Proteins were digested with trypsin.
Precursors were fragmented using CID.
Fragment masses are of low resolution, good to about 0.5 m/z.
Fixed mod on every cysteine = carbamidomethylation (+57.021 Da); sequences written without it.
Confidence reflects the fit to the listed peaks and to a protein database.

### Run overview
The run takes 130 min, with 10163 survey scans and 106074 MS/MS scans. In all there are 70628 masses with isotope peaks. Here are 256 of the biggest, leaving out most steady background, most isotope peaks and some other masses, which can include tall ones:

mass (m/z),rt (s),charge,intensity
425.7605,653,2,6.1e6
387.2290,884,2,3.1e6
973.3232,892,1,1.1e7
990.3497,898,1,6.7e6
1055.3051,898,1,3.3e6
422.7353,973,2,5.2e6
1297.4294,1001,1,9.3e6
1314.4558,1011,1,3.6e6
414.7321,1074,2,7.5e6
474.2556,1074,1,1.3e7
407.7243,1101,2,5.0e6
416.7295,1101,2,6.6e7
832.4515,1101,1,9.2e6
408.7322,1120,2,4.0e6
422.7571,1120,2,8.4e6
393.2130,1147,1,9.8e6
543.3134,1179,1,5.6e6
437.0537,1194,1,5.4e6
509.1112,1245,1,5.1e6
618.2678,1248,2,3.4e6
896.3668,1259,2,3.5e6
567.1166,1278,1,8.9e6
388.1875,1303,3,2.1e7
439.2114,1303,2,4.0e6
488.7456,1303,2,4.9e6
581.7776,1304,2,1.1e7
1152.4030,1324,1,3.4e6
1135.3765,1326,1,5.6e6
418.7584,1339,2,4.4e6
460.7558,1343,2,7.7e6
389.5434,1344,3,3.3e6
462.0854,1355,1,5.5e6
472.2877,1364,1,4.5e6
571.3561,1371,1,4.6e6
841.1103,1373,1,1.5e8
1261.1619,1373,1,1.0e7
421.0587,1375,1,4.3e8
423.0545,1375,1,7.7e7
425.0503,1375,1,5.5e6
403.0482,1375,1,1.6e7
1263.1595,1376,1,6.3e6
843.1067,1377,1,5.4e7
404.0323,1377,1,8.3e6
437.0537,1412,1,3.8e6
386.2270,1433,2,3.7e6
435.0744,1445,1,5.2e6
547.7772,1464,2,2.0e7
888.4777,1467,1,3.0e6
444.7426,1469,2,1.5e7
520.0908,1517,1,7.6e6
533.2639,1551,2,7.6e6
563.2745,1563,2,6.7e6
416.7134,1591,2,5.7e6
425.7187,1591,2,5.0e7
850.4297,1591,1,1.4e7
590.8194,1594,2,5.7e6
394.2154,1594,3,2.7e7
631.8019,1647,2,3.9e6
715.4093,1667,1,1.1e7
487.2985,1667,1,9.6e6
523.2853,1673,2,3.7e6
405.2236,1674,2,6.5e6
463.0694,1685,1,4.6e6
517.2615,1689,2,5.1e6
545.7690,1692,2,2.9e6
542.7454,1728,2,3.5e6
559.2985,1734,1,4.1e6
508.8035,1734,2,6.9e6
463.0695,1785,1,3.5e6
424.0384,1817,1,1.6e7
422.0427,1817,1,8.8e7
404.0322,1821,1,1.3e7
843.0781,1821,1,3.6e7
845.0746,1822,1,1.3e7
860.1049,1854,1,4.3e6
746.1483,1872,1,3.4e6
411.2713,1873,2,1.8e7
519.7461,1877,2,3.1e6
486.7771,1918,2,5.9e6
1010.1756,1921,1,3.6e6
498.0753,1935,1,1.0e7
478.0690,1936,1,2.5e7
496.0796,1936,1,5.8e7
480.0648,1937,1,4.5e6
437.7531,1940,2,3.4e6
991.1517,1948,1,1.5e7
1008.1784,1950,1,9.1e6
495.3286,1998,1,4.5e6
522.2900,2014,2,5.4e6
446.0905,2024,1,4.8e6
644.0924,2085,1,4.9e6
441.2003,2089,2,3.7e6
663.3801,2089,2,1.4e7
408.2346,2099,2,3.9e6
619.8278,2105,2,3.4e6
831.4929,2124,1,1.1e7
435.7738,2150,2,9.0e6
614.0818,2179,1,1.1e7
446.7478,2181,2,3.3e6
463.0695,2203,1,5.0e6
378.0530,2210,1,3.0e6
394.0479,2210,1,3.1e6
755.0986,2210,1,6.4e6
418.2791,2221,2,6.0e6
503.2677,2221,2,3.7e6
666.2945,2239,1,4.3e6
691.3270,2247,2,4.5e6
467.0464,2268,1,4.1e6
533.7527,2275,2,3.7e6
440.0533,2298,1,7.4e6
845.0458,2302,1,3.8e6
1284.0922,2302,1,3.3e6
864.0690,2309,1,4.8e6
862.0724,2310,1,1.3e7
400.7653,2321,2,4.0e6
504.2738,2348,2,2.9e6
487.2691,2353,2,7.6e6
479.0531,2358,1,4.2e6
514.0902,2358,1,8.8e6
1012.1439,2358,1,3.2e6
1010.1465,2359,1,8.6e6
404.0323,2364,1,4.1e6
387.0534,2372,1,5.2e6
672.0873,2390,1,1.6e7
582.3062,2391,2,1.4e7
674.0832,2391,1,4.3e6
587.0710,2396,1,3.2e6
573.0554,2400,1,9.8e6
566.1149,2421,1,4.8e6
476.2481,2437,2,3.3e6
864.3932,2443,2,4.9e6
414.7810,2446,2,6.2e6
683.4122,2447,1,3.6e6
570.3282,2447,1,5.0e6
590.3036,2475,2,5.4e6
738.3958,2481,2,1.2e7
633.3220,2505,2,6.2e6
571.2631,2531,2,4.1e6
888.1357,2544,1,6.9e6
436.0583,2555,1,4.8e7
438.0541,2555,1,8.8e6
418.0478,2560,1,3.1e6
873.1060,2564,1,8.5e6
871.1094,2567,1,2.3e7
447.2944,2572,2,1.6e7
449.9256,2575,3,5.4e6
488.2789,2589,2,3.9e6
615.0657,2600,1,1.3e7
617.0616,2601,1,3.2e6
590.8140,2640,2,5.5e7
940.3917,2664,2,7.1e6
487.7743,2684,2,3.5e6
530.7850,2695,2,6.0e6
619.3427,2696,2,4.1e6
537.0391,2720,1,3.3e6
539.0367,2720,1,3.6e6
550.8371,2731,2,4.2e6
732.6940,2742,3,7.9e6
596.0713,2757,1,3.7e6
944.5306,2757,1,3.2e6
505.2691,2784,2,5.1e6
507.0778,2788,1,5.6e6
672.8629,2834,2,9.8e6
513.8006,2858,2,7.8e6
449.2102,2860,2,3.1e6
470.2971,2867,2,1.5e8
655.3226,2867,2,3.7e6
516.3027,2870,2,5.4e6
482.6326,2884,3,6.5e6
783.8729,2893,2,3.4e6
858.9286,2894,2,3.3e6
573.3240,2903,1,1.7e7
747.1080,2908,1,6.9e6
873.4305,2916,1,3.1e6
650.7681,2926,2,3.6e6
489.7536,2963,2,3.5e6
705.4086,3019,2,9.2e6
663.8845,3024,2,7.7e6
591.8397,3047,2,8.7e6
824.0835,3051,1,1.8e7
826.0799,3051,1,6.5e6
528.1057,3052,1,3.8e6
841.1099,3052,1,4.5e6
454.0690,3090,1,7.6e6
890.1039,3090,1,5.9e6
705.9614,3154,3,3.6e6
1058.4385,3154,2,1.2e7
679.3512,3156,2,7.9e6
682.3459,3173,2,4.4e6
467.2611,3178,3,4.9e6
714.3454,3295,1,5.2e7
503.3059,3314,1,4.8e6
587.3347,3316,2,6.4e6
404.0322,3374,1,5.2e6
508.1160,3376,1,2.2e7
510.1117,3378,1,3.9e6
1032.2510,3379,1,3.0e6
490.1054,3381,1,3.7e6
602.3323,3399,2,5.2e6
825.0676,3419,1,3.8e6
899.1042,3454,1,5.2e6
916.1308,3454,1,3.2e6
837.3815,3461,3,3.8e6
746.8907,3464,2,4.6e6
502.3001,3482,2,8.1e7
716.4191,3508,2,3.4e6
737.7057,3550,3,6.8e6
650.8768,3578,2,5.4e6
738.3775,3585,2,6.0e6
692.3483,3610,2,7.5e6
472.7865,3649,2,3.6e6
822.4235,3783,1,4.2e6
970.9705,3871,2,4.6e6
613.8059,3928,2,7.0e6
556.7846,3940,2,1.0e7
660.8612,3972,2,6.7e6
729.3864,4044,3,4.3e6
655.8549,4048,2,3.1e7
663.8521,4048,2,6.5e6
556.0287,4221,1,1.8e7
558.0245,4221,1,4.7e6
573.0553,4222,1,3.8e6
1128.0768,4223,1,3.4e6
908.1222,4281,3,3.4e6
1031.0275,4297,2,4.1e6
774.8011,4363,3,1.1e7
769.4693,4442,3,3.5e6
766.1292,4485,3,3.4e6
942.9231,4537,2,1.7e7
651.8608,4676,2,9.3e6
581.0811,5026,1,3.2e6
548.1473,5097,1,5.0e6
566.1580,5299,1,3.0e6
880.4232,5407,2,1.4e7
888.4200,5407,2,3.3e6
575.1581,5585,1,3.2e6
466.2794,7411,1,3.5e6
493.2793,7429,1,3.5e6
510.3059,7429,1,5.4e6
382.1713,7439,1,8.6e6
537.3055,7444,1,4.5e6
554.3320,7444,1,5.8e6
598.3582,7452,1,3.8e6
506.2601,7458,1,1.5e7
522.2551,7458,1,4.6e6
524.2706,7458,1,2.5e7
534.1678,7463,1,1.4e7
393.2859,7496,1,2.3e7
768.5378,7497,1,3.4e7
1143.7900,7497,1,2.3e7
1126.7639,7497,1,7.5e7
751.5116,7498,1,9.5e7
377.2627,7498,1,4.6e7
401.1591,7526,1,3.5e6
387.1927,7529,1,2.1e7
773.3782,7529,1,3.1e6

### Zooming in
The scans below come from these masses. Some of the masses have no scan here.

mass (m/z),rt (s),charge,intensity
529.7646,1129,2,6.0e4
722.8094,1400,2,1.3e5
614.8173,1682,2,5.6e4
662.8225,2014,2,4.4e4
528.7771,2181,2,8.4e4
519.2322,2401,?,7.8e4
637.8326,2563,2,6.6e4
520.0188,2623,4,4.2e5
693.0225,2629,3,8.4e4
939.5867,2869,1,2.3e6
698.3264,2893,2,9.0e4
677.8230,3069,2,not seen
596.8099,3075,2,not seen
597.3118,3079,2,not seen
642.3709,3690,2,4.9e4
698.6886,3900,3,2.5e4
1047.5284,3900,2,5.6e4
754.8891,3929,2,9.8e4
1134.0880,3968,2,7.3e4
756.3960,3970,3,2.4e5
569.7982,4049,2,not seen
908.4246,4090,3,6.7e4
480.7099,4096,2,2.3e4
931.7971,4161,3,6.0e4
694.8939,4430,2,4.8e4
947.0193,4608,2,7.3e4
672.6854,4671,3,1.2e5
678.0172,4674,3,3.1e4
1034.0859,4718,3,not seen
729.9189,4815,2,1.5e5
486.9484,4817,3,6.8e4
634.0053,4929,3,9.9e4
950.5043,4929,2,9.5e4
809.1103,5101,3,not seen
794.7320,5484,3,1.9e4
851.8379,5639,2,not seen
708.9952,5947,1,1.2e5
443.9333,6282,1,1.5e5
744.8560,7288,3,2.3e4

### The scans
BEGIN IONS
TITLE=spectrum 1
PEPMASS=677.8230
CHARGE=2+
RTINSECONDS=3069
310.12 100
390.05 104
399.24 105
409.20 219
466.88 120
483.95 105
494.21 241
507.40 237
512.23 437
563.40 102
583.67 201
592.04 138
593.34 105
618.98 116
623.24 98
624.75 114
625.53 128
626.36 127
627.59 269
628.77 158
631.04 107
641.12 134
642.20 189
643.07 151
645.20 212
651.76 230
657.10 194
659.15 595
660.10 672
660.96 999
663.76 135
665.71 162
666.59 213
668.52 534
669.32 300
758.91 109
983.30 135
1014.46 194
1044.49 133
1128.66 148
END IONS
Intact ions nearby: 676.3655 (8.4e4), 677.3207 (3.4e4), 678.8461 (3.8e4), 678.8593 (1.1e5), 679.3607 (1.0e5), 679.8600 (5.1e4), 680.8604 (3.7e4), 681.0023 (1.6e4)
First choice: GIEADNMEALYK isolated at M+1
How sure: 70%
Ion assignments:
310.12,y2
494.21,y4
623.24,y5
983.30,y8
1044.49,b10
668.52,precursor-H2O++

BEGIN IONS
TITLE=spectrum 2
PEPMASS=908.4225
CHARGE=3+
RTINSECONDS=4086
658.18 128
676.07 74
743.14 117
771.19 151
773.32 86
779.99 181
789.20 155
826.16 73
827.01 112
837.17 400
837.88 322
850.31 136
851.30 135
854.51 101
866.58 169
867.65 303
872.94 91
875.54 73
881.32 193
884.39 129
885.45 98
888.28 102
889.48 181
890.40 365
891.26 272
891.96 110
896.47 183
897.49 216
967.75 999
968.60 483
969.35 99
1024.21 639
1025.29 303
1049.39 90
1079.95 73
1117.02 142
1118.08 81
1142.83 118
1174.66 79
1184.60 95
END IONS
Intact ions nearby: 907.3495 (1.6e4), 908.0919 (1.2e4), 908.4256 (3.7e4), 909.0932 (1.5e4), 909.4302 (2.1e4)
First choice: GDSDDGEILFDGESTPAALIADKEEK isolated at M+1
How sure: 90%
Ion assignments:
1184.60,y11
779.99,y15++
837.17,y16++
967.75,y18++
1024.21,y19++
1117.02,y21++
1174.66,y22++
789.20,b8
1049.39,b10
889.48,b18++
658.18,b7-H2O
884.39,b9-H2O
771.19,b8-H2O or y15-H2O++

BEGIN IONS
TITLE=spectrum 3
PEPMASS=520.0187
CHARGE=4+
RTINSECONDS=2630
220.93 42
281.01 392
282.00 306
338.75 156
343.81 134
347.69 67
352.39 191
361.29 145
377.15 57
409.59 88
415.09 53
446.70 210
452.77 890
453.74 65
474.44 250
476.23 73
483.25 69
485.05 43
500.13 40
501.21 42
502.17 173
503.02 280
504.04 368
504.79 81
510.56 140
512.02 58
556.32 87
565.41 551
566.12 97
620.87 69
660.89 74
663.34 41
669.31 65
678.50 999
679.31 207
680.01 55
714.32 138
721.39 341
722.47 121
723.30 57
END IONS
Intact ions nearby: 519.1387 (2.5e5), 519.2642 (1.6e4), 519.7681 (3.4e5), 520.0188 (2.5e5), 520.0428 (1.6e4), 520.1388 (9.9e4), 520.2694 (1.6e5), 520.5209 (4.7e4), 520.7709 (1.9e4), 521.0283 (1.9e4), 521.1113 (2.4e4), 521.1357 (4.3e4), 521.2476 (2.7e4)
First choice: TLHGLQAPEPASHTLFNDK isolated at M+1
How sure: 80%
Ion assignments:
565.41,y10++
678.50,y12++
452.77,y12+++
714.32,y13++
352.39,b3
361.29,b7++
474.44,b9++

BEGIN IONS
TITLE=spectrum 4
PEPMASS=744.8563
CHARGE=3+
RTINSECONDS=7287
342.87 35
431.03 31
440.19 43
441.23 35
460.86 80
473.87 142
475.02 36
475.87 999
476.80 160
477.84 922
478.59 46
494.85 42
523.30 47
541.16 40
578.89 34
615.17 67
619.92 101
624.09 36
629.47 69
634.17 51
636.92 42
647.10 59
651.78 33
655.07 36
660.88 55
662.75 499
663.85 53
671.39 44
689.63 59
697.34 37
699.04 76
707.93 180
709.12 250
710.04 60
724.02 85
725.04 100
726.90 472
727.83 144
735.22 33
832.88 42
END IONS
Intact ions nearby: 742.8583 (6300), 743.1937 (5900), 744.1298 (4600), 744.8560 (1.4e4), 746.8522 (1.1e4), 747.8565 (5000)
First choice: none found

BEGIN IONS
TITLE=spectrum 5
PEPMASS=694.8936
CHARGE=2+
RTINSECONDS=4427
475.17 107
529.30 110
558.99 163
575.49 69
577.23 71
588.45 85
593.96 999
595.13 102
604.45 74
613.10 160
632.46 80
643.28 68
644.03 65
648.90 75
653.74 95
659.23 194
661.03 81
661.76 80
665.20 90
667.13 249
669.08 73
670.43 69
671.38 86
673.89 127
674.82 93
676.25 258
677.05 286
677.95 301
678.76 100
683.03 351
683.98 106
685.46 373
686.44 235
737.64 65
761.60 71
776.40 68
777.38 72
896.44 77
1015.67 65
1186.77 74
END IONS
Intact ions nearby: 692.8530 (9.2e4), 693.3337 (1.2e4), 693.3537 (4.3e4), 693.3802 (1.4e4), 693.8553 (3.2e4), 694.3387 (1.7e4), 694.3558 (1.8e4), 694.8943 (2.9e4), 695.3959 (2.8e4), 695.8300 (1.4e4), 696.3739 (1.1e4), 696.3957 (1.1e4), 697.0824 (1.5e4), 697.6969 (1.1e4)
First choice: TTPSLLGMLTQVK
How sure: 85%
Ion assignments:
475.17,y4
588.45,y5
776.40,y7
1186.77,y11
593.96,y11++
613.10,b6
670.43,b7
1015.67,b10
896.44,b9-H2O
685.46,precursor-H2O++

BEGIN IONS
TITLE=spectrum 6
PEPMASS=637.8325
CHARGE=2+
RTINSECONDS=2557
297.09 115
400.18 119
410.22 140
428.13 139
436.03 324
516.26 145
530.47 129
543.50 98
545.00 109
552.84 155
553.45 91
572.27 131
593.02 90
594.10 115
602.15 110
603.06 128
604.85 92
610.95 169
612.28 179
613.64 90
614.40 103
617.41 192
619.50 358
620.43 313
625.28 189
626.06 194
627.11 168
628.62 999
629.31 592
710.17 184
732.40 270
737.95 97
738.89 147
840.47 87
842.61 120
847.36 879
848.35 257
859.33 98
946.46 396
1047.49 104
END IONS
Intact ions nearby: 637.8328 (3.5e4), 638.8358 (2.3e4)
First choice: LGGTVDDTELVR
How sure: 99%
Ion assignments:
516.26,y4
617.41,y5
732.40,y6
847.36,y7
946.46,y8
1047.49,y9
552.84,y10++
428.13,b5
410.22,b5-H2O
400.18,a5
628.62,precursor-H2O++
848.35,y7 isotope

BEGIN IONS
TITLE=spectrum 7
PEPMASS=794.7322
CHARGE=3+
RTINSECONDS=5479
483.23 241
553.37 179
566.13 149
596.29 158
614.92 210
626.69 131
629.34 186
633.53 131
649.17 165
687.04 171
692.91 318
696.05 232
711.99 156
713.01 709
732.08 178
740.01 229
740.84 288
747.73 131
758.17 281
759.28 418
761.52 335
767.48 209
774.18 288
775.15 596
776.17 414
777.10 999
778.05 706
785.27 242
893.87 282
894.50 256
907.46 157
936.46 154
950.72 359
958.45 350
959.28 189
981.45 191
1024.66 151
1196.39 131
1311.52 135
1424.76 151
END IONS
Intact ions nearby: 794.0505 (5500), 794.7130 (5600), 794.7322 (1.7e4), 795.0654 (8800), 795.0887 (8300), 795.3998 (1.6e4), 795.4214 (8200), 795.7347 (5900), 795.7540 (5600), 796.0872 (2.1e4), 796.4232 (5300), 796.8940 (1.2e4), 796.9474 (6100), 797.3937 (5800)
First choice: LSDKDIVEMVFFPVINEACR
How sure: 90%
Ion assignments:
649.17,y5
958.45,y8
553.37,y9++
626.69,y10++
566.13,b10++
1424.76,b12
713.01,b12++
761.52,b13++
1024.66,b18++
959.28,y8 isotope

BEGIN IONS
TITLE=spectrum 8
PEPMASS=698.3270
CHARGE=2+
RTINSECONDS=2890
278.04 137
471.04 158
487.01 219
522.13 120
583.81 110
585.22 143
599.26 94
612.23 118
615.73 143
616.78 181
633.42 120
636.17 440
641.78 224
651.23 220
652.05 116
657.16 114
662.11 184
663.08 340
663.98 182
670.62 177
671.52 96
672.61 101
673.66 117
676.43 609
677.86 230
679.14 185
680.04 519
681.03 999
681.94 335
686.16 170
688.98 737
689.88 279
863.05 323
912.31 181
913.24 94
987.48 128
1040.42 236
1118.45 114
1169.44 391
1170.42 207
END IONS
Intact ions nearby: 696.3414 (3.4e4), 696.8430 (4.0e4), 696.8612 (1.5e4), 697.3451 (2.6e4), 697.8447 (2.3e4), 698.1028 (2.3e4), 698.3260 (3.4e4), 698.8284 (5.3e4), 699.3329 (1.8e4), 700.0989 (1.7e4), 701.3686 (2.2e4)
First choice: ILEQNFEEDMK
How sure: 99%
Ion assignments:
278.04,y2
522.13,y4
651.23,y5
912.31,y7
1040.42,y8
1169.44,y9
585.22,y9++
641.78,y10++
1118.45,b9
688.98,precursor-H2O++
652.05,y5 isotope
913.24,y7 isotope
1170.42,y9 isotope

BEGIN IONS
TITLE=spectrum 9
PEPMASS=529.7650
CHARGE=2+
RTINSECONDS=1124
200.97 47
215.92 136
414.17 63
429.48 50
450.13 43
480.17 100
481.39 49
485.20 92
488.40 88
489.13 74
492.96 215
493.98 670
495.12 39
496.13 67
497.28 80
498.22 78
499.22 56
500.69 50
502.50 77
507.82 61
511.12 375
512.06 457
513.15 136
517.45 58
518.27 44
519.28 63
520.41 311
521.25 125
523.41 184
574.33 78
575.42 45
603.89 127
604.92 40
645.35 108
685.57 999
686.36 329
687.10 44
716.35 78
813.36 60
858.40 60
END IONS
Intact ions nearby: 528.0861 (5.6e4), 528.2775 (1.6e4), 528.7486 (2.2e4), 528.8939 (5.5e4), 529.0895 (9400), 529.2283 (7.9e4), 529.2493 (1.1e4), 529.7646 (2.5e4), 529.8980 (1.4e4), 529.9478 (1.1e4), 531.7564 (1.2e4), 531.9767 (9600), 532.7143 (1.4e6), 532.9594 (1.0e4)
First choice: AEAAAAADAAAR
How sure: 99%
Ion assignments:
574.33,y6
645.35,y7
716.35,y8
858.40,y10
493.98,y11++
200.97,b2
414.17,b5
485.20,b6
813.36,b10
520.41,precursor-H2O++

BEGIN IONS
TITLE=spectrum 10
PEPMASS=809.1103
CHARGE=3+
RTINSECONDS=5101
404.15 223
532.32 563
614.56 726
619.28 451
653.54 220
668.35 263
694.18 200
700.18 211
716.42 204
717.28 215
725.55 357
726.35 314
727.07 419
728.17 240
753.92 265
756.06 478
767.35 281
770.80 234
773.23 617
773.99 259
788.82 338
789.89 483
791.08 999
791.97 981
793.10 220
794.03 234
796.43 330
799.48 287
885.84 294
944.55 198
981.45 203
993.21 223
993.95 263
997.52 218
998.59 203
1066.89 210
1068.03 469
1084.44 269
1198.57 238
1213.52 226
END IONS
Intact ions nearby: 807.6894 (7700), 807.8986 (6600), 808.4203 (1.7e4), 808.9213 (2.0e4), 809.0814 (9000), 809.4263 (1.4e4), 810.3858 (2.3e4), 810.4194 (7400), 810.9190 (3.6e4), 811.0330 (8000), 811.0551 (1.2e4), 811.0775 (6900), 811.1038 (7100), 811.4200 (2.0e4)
First choice: DVLITLTNAGTVPVEEANIALSGK
How sure: 90%
Ion assignments:
404.15,y4
773.23,y8
614.56,y12++
885.84,y18++
993.21,y20++
1198.57,b12
1068.03,b21++
981.45,b10-NH3

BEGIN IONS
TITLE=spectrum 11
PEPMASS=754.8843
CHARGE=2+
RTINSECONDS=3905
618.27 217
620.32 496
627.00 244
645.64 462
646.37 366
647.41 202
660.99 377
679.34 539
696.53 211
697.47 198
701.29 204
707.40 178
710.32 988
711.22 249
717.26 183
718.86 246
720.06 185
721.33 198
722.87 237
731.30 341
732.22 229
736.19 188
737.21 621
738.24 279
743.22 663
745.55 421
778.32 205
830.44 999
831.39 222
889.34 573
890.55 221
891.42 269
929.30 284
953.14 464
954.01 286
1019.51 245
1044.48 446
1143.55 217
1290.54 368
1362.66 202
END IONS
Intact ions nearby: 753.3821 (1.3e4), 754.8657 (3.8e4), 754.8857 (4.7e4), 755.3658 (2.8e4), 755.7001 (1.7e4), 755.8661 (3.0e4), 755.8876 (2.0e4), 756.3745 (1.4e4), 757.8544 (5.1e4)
First choice: FAFVDVSPEELQK
How sure: 99%
Ion assignments:
646.37,y5
743.22,y6
830.44,y7
929.30,y8
1044.48,y9
1143.55,y10
1290.54,y11
679.34,b6
1362.66,b12
745.55,precursor-H2O++
647.41,y5 isotope
831.39,y7 isotope

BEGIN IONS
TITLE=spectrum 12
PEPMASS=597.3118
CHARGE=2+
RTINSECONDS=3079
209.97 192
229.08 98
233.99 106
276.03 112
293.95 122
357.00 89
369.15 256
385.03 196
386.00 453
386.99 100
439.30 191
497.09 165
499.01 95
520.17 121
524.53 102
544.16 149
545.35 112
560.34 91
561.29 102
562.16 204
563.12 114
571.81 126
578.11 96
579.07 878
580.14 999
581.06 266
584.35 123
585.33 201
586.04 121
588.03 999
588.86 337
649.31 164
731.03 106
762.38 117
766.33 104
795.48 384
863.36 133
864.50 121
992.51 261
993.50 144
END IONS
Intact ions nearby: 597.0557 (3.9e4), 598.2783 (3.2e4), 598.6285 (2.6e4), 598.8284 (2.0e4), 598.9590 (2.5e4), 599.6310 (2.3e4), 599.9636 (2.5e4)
First choice: LSETLEMLEK isolated at M+1
How sure: 99%
Ion assignments:
276.03,y2
520.17,y4
649.31,y5
762.38,y6
863.36,y7
992.51,y8
544.16,b5
588.03,precursor-H2O++
993.50,y8 isotope

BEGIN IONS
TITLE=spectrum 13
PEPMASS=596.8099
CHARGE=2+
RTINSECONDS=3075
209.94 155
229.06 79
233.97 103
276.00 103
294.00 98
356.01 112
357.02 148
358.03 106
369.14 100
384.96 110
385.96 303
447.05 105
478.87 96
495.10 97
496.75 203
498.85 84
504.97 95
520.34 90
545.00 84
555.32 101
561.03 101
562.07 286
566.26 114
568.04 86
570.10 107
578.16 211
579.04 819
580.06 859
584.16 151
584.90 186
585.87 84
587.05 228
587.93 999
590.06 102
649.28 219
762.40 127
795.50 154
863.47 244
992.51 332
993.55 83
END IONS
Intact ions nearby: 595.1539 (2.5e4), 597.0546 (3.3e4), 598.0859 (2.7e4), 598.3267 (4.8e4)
First choice: LSETLEMLEK
How sure: 99%
Ion assignments:
276.00,y2
520.34,y4
649.28,y5
762.40,y6
863.47,y7
992.51,y8
496.75,y8++
587.93,precursor-H2O++
993.55,y8 isotope

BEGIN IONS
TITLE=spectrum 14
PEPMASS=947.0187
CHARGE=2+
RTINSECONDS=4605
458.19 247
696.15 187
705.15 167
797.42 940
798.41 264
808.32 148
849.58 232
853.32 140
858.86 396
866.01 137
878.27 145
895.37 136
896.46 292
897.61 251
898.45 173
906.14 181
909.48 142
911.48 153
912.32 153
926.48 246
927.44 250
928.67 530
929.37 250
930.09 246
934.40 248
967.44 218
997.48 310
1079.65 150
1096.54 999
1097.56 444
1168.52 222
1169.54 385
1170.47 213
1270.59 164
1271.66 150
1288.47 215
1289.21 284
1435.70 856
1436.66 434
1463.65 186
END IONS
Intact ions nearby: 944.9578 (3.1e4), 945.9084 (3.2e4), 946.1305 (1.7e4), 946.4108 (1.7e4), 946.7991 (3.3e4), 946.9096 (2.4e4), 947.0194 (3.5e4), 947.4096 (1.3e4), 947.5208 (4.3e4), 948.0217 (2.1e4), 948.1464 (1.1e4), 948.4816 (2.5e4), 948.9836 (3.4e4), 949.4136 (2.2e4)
First choice: VVVLNSGGGIAEPLEPALSA
How sure: 60%
Ion assignments:
458.19,y5
797.42,y8
926.48,y9
997.48,y10
896.46,b10
967.44,b11
1096.54,b12
1435.70,b15
798.41,y8 isotope
1097.56,b12 isotope
1436.66,b15 isotope

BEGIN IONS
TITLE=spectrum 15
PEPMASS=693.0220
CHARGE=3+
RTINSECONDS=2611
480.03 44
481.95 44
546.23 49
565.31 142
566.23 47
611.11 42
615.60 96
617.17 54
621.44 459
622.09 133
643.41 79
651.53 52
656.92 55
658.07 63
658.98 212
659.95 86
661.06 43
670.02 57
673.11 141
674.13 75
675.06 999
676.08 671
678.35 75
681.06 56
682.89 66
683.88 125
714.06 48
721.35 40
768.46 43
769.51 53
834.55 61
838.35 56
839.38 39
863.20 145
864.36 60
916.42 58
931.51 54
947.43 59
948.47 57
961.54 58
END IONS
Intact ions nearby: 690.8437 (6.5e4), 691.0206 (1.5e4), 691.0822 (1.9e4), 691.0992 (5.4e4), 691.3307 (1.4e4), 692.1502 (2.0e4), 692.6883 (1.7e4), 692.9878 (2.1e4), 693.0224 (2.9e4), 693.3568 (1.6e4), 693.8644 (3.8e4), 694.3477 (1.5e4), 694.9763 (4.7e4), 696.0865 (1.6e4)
First choice: TLHGLQAPEPASHTLFNDK isolated at M+1
How sure: 90%
Ion assignments:
961.54,y8
565.31,y10++
678.35,y12++
714.06,y13++
834.55,y15++
863.20,y16++
931.51,y17++
621.44,y17+++
658.98,y18+++
721.35,b7
947.43,b9

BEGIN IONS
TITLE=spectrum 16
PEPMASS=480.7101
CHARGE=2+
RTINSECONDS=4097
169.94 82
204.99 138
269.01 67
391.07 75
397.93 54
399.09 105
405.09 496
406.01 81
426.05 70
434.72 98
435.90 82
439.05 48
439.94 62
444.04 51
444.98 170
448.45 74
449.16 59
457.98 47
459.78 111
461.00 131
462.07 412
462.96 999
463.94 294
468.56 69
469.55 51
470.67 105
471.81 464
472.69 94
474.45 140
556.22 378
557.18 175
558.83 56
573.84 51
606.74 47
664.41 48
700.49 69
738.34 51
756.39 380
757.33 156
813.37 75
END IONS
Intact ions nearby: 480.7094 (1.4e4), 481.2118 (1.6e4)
First choice: FGFGM[Oxidation]TVGE
How sure: 90%
Ion assignments:
405.09,y4
556.22,b5
391.07,b4-H2O
204.99,y2 or b2
756.39,y7 or b7
471.81,precursor-H2O++
406.01,y4 isotope
557.18,b5 isotope

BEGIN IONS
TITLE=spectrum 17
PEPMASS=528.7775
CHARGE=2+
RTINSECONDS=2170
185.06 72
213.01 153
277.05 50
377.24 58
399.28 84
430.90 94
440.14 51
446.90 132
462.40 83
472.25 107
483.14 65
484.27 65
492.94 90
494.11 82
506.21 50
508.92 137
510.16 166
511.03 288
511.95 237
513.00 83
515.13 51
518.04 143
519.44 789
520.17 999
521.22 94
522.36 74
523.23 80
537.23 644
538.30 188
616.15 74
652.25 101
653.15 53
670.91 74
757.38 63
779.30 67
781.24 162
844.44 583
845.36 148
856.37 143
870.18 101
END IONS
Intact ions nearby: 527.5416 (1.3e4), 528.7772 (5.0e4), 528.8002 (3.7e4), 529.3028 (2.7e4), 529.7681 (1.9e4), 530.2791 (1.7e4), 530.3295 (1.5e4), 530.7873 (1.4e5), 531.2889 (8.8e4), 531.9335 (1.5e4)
First choice: ISGFDPPPAR
How sure: 85%
Ion assignments:
440.14,y4
537.23,y5
652.25,y6
856.37,y8
472.25,y9++
781.24,y7-H2O
377.24,a4
519.44,precursor-H2O++
538.30,y5 isotope
653.15,y6 isotope

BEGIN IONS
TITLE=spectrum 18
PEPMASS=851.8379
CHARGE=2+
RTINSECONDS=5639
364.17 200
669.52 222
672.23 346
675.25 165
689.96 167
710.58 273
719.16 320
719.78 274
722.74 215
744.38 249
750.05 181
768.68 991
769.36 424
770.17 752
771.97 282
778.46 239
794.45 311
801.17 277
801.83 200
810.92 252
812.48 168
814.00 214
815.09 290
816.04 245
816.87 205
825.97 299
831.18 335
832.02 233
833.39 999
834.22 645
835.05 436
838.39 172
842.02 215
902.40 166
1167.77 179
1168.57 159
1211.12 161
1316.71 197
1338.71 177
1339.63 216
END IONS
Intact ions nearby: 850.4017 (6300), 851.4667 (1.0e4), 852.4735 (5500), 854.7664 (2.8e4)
First choice: SGLIDDMGIEDM[Oxidation]MME
How sure: 20%
Other contenders: SGLIDDMGIEDMM[Oxidation]ME 10%; SGLIDDMGIEDMMM[Oxidation]E 10%
Ion assignments under the best match:
672.23,y5
801.17,y6
902.40,b9

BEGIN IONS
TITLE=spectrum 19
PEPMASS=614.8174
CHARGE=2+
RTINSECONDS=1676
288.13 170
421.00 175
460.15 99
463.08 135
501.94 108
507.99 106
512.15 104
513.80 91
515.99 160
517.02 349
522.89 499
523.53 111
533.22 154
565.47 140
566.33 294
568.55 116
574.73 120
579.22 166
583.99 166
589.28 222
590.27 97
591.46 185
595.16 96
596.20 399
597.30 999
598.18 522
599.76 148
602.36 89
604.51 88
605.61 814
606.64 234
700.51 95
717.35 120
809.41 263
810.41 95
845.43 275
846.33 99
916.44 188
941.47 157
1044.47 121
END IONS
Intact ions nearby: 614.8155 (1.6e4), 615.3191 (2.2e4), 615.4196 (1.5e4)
First choice: AIGAAQQEGDLR
How sure: 99%
Ion assignments:
288.13,y2
460.15,y4
589.28,y5
717.35,y6
845.43,y7
916.44,y8
1044.47,y10
522.89,y10++
579.22,y11++
512.15,b6
941.47,b10
809.41,b9-NH3
605.61,precursor-H2O++
590.27,y5 isotope
810.41,b9-NH3 isotope
846.33,y7 isotope

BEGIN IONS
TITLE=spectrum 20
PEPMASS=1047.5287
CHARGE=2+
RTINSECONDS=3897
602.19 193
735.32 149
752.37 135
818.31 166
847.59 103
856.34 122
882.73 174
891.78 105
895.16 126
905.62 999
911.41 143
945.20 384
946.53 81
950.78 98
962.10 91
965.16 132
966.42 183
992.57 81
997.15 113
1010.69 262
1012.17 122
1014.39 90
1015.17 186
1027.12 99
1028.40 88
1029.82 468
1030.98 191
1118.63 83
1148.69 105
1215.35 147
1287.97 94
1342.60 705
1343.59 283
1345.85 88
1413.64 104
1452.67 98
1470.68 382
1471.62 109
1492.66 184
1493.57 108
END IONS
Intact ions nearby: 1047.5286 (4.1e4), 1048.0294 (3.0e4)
First choice: GNLPLEGAPTVVQSEPWDGK
How sure: 90%
Ion assignments:
602.19,y5
818.31,y7
946.53,y8
1342.60,y12
1413.64,y13
1470.68,y14
905.62,y17++
962.10,y18++
752.37,b8
1148.69,b12
1492.66,b15
1028.40,y9-NH3
1452.67,y14-H2O
735.32,b8-NH3
1343.59,y12 isotope
1471.62,y14 isotope
1493.57,b15 isotope

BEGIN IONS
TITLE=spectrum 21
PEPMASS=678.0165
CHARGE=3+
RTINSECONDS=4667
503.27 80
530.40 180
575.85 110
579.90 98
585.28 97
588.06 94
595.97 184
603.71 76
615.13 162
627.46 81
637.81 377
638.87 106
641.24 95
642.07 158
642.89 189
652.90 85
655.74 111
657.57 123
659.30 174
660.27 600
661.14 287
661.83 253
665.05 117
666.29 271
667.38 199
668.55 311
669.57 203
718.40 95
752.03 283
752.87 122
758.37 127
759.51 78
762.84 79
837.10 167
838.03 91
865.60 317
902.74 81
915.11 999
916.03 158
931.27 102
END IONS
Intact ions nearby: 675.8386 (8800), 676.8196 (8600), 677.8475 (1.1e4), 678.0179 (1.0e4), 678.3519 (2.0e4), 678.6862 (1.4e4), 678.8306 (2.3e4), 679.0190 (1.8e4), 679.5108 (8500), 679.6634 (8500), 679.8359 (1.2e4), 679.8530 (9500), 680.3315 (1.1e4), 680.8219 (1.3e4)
First choice: GREDVSGEM[Oxidation]ALLVEGLGVGK
How sure: 90%
Ion assignments:
530.40,y6
659.30,y7
758.37,y8
666.29,y13++
637.81,b12++
752.03,b14++
865.60,b17++
915.11,b18++
759.51,y8 isotope

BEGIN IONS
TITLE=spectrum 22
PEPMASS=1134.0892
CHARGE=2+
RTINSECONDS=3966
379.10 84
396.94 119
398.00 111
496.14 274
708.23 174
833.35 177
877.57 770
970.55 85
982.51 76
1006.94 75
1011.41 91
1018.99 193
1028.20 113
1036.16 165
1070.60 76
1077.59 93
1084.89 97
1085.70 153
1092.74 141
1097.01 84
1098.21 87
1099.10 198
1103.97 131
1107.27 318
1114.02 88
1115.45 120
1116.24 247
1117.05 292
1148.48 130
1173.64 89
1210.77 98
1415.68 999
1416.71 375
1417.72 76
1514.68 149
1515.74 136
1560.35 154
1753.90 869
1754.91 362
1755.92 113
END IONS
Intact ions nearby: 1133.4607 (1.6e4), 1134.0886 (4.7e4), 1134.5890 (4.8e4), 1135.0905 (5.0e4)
First choice: [Acetyl]-ATLSVPAAVPAVAEDCEQLRK
How sure: 90%
Ion assignments:
833.35,y6
1148.48,y9
1415.68,y12
708.23,y12++
1514.68,y13
1753.90,y16
877.57,y16++
970.55,y18++
496.14,b5-H2O
1077.59,y8 or y20++
1416.71,y12 isotope
1515.74,y13 isotope
1754.91,y16 isotope

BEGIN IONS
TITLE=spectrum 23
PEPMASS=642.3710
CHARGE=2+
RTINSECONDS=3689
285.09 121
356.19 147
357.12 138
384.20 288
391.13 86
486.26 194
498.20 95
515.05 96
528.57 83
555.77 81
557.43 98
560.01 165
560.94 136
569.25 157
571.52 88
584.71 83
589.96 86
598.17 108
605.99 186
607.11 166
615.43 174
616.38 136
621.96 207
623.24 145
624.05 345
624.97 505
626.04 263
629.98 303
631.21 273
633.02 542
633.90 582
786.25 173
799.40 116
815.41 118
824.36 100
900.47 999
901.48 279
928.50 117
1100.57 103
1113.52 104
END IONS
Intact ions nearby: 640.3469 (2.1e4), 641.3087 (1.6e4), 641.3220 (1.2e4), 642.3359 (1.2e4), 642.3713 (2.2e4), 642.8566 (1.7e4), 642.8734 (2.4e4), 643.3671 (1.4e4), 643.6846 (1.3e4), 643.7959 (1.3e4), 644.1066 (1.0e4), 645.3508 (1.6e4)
First choice: AVNVPDVVVFPK
How sure: 90%
Ion assignments:
391.13,y3
900.47,y8
1113.52,y10
557.43,y10++
285.09,b3
384.20,b4
356.19,a4
633.02,precursor-H2O++
901.48,y8 isotope

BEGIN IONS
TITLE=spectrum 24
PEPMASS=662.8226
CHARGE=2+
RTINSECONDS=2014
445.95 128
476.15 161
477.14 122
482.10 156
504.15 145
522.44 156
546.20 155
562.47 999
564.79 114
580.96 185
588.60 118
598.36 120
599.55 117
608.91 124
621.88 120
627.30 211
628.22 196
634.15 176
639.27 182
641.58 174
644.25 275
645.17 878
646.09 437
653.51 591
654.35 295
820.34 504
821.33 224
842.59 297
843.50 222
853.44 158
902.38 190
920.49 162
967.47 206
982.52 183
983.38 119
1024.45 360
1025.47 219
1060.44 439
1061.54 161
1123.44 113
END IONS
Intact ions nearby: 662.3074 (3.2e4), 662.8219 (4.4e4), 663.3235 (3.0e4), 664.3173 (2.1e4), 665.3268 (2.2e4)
First choice: TYSADQLEAAQK
How sure: 90%
Ion assignments:
546.20,y5
902.38,y8
1060.44,y10
653.51,precursor-H2O++
1061.54,y10 isotope

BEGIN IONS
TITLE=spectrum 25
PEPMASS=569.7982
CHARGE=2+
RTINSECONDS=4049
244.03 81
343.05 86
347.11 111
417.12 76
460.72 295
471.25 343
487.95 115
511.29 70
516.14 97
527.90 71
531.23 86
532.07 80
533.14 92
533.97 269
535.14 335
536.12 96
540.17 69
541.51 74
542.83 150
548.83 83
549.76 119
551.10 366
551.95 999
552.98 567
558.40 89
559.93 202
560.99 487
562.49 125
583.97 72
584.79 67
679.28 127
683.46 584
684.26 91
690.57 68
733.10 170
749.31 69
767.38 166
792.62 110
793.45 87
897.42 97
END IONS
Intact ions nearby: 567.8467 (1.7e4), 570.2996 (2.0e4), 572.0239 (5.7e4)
First choice: none found

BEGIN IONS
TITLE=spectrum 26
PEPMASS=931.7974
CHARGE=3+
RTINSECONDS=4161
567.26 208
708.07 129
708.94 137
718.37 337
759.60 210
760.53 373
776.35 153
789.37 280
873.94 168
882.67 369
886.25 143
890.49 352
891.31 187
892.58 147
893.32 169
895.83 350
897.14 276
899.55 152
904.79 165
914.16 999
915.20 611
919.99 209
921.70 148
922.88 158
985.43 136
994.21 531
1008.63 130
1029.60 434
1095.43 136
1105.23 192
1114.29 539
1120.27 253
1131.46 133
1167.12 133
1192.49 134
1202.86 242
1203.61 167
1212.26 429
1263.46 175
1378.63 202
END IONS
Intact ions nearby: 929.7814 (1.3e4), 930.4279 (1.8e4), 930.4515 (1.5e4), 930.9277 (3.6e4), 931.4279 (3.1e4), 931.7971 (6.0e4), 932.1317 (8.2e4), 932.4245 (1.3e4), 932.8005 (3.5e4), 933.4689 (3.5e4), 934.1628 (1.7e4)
First choice: AADIPVPQVEATADPVVETTADAAAGDAK
How sure: 90%
Ion assignments:
718.37,y8
789.37,y9
890.49,y10
1120.27,y12
1114.29,y23++
1212.26,y25++
567.26,b6
1192.49,b12
1263.46,b13
1378.63,b14
1131.46,b23++
1167.12,b24++
1202.86,b25++
1105.23,y23-H2O++
994.21,b20-H2O++
1029.60,b21-H2O++

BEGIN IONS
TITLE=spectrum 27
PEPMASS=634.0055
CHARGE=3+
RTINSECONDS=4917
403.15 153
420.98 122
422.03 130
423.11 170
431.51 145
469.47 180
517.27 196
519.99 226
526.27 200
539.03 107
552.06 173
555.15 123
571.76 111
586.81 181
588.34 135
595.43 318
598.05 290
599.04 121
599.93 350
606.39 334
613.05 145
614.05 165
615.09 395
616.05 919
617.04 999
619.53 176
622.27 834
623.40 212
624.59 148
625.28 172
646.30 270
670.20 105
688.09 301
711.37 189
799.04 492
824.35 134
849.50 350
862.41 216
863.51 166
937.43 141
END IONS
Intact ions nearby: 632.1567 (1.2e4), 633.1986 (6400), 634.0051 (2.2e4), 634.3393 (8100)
First choice: IADILGQLLTSEENVER
How sure: 99%
Ion assignments:
403.15,y3
517.27,y4
646.30,y5
862.41,y7
539.03,y9++
595.43,y10++
688.09,y12++
526.27,b5
711.37,b7
469.47,b9++
519.99,b10++
799.04,b15++

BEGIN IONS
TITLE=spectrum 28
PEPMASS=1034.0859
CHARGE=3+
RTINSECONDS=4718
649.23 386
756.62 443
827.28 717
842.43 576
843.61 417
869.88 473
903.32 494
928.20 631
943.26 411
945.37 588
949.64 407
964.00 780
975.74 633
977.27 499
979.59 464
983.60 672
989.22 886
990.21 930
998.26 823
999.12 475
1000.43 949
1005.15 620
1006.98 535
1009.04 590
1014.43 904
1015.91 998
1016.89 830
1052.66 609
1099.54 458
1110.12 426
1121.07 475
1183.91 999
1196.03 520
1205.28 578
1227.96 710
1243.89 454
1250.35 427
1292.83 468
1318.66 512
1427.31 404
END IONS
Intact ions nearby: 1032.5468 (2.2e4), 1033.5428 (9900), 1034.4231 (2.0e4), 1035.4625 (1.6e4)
First choice: LNEGVDVDGPEEGEGDSDYIQFEDEDID
How sure: 40%
Ion assignments:
842.43,b8
1110.12,b21++
1183.91,b22++

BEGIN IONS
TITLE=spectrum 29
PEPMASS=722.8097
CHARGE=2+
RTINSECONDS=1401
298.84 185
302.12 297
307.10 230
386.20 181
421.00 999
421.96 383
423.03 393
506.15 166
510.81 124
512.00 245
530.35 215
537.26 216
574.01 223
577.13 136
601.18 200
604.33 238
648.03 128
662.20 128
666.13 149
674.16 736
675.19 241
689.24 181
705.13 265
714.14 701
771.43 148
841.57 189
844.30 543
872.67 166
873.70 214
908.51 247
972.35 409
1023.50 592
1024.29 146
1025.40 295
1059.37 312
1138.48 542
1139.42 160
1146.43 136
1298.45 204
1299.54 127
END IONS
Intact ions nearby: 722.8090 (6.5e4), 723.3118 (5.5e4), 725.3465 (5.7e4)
First choice: [Acetyl]-ANASSGAGIHDDCK
How sure: 99%
Ion assignments:
307.10,y2
537.26,y4
674.16,y5
844.30,y7
423.03,y7++
972.35,y9
1059.37,y10
1146.43,y11
574.01,y11++
386.20,b4
601.18,b7
771.43,b9
908.51,b10
1023.50,b11
1138.48,b12
1298.45,b13
530.35,y10++ or b6
714.14,precursor-H2O++
675.19,y5 isotope
1139.42,b12 isotope
1299.54,b13 isotope

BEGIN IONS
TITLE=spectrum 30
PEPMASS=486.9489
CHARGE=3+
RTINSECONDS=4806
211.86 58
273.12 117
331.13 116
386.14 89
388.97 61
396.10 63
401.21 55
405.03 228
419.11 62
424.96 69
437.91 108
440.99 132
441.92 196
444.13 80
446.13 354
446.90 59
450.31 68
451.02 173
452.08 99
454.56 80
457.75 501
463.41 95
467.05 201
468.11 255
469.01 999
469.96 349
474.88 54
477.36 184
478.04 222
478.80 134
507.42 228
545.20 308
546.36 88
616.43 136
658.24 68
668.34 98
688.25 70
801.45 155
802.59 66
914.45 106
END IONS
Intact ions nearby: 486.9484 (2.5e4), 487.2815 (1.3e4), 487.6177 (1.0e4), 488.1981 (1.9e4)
First choice: LNPLSYLLVDGVR
How sure: 99%
Ion assignments:
331.13,y3
446.13,y4
545.20,y5
273.12,y5++
658.24,y6
386.14,y7++
468.11,y8++
616.43,y11++
688.25,b6
801.45,b7
401.21,b7++
914.45,b8
457.75,b8++
507.42,b9++
546.36,y5 isotope
802.59,b7 isotope

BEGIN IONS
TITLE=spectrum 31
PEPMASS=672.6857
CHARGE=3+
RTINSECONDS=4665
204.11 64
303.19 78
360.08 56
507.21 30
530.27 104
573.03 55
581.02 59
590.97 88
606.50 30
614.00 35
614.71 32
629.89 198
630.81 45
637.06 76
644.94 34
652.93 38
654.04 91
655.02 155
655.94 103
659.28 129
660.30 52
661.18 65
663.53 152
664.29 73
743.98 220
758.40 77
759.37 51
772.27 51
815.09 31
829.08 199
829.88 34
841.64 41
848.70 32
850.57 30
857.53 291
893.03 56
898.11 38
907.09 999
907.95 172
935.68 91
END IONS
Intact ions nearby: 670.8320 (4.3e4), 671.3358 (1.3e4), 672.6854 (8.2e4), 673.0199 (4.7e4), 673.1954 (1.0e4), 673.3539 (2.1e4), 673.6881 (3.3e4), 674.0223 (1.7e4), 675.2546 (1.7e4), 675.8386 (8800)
Against scan 21, this peptide measures about 15.99 Da lighter. Recurring here: that scan's y6, y7 and y8. Moved by the same mass, divided by the ion's charge: that scan's b12++ to 629.89, b14++ to 743.98, b17++ to 857.53, b18++ to 907.09.
First choice: GREDVSGEMALLVEGLGVGK
How sure: 99%
Ion assignments:
204.11,y2
303.19,y3
360.08,y4
530.27,y6
659.28,y7
758.40,y8
654.04,y19+++
629.89,b12++
743.98,b14++
772.27,b15++
829.08,b16++
857.53,b17++
907.09,b18++
935.68,b19++
660.30,y7 isotope

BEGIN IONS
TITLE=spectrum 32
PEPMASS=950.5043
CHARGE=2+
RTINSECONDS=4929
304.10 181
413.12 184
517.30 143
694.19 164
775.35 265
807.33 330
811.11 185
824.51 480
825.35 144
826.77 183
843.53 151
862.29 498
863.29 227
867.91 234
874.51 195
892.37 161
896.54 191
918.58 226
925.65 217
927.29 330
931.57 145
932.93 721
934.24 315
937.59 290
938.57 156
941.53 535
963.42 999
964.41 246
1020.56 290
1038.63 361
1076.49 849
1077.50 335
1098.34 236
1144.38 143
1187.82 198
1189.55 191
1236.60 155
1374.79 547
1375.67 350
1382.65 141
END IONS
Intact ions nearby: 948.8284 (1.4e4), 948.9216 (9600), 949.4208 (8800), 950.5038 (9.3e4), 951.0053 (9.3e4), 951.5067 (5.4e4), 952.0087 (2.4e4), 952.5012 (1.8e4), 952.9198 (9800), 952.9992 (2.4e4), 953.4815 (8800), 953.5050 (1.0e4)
First choice: IADILGQLLTSEENVER
How sure: 99%
Ion assignments:
304.10,y2
517.30,y4
775.35,y6
862.29,y7
963.42,y8
1076.49,y9
1189.55,y10
1374.79,y12
413.12,b4
824.51,b8
937.59,b9
1038.63,b10
1020.56,b10-H2O
1236.60,b12-H2O
941.53,precursor-H2O++
825.35,b8 isotope
863.29,y7 isotope
938.57,b9 isotope
964.41,y8 isotope
1077.50,y9 isotope
1375.67,y12 isotope

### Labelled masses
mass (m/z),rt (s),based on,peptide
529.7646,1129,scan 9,AEAAAAADAAAR
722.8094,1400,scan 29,[Acetyl]-ANASSGAGIHDDCK
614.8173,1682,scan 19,AIGAAQQEGDLR
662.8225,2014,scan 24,TYSADQLEAAQK
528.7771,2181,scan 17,ISGFDPPPAR
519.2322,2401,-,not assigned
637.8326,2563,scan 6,LGGTVDDTELVR
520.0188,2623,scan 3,TLHGLQAPEPASHTLFNDK isolated at M+1 (uncertain)
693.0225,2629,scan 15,TLHGLQAPEPASHTLFNDK isolated at M+1
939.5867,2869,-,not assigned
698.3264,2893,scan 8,ILEQNFEEDMK
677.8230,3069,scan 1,GIEADNMEALYK isolated at M+1 (uncertain)
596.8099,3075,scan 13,LSETLEMLEK
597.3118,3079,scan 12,LSETLEMLEK isolated at M+1
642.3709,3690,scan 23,AVNVPDVVVFPK
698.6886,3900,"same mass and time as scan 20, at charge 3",GNLPLEGAPTVVQSEPWDGK
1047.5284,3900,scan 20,GNLPLEGAPTVVQSEPWDGK
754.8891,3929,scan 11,FAFVDVSPEELQK
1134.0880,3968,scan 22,[Acetyl]-ATLSVPAAVPAVAEDCEQLRK
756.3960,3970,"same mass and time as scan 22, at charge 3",[Acetyl]-ATLSVPAAVPAVAEDCEQLRK
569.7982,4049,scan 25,not assigned
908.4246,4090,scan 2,GDSDDGEILFDGESTPAALIADKEEK isolated at M+1
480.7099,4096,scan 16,FGFGM[Oxidation]TVGE
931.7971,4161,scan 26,AADIPVPQVEATADPVVETTADAAAGDAK
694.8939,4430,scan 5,TTPSLLGMLTQVK
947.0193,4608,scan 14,VVVLNSGGGIAEPLEPALSA (uncertain)
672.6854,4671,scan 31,GREDVSGEMALLVEGLGVGK
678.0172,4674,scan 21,GREDVSGEM[Oxidation]ALLVEGLGVGK
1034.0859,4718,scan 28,LNEGVDVDGPEEGEGDSDYIQFEDEDID (only a guess)
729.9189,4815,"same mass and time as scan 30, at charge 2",LNPLSYLLVDGVR
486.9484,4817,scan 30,LNPLSYLLVDGVR
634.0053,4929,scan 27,IADILGQLLTSEENVER
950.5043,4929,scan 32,IADILGQLLTSEENVER
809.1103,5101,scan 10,DVLITLTNAGTVPVEEANIALSGK
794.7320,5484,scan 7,LSDKDIVEMVFFPVINEACR
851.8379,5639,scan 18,SGLIDDMGIEDM[Oxidation]MME (only a guess)
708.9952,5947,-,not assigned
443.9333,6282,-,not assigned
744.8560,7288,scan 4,not assigned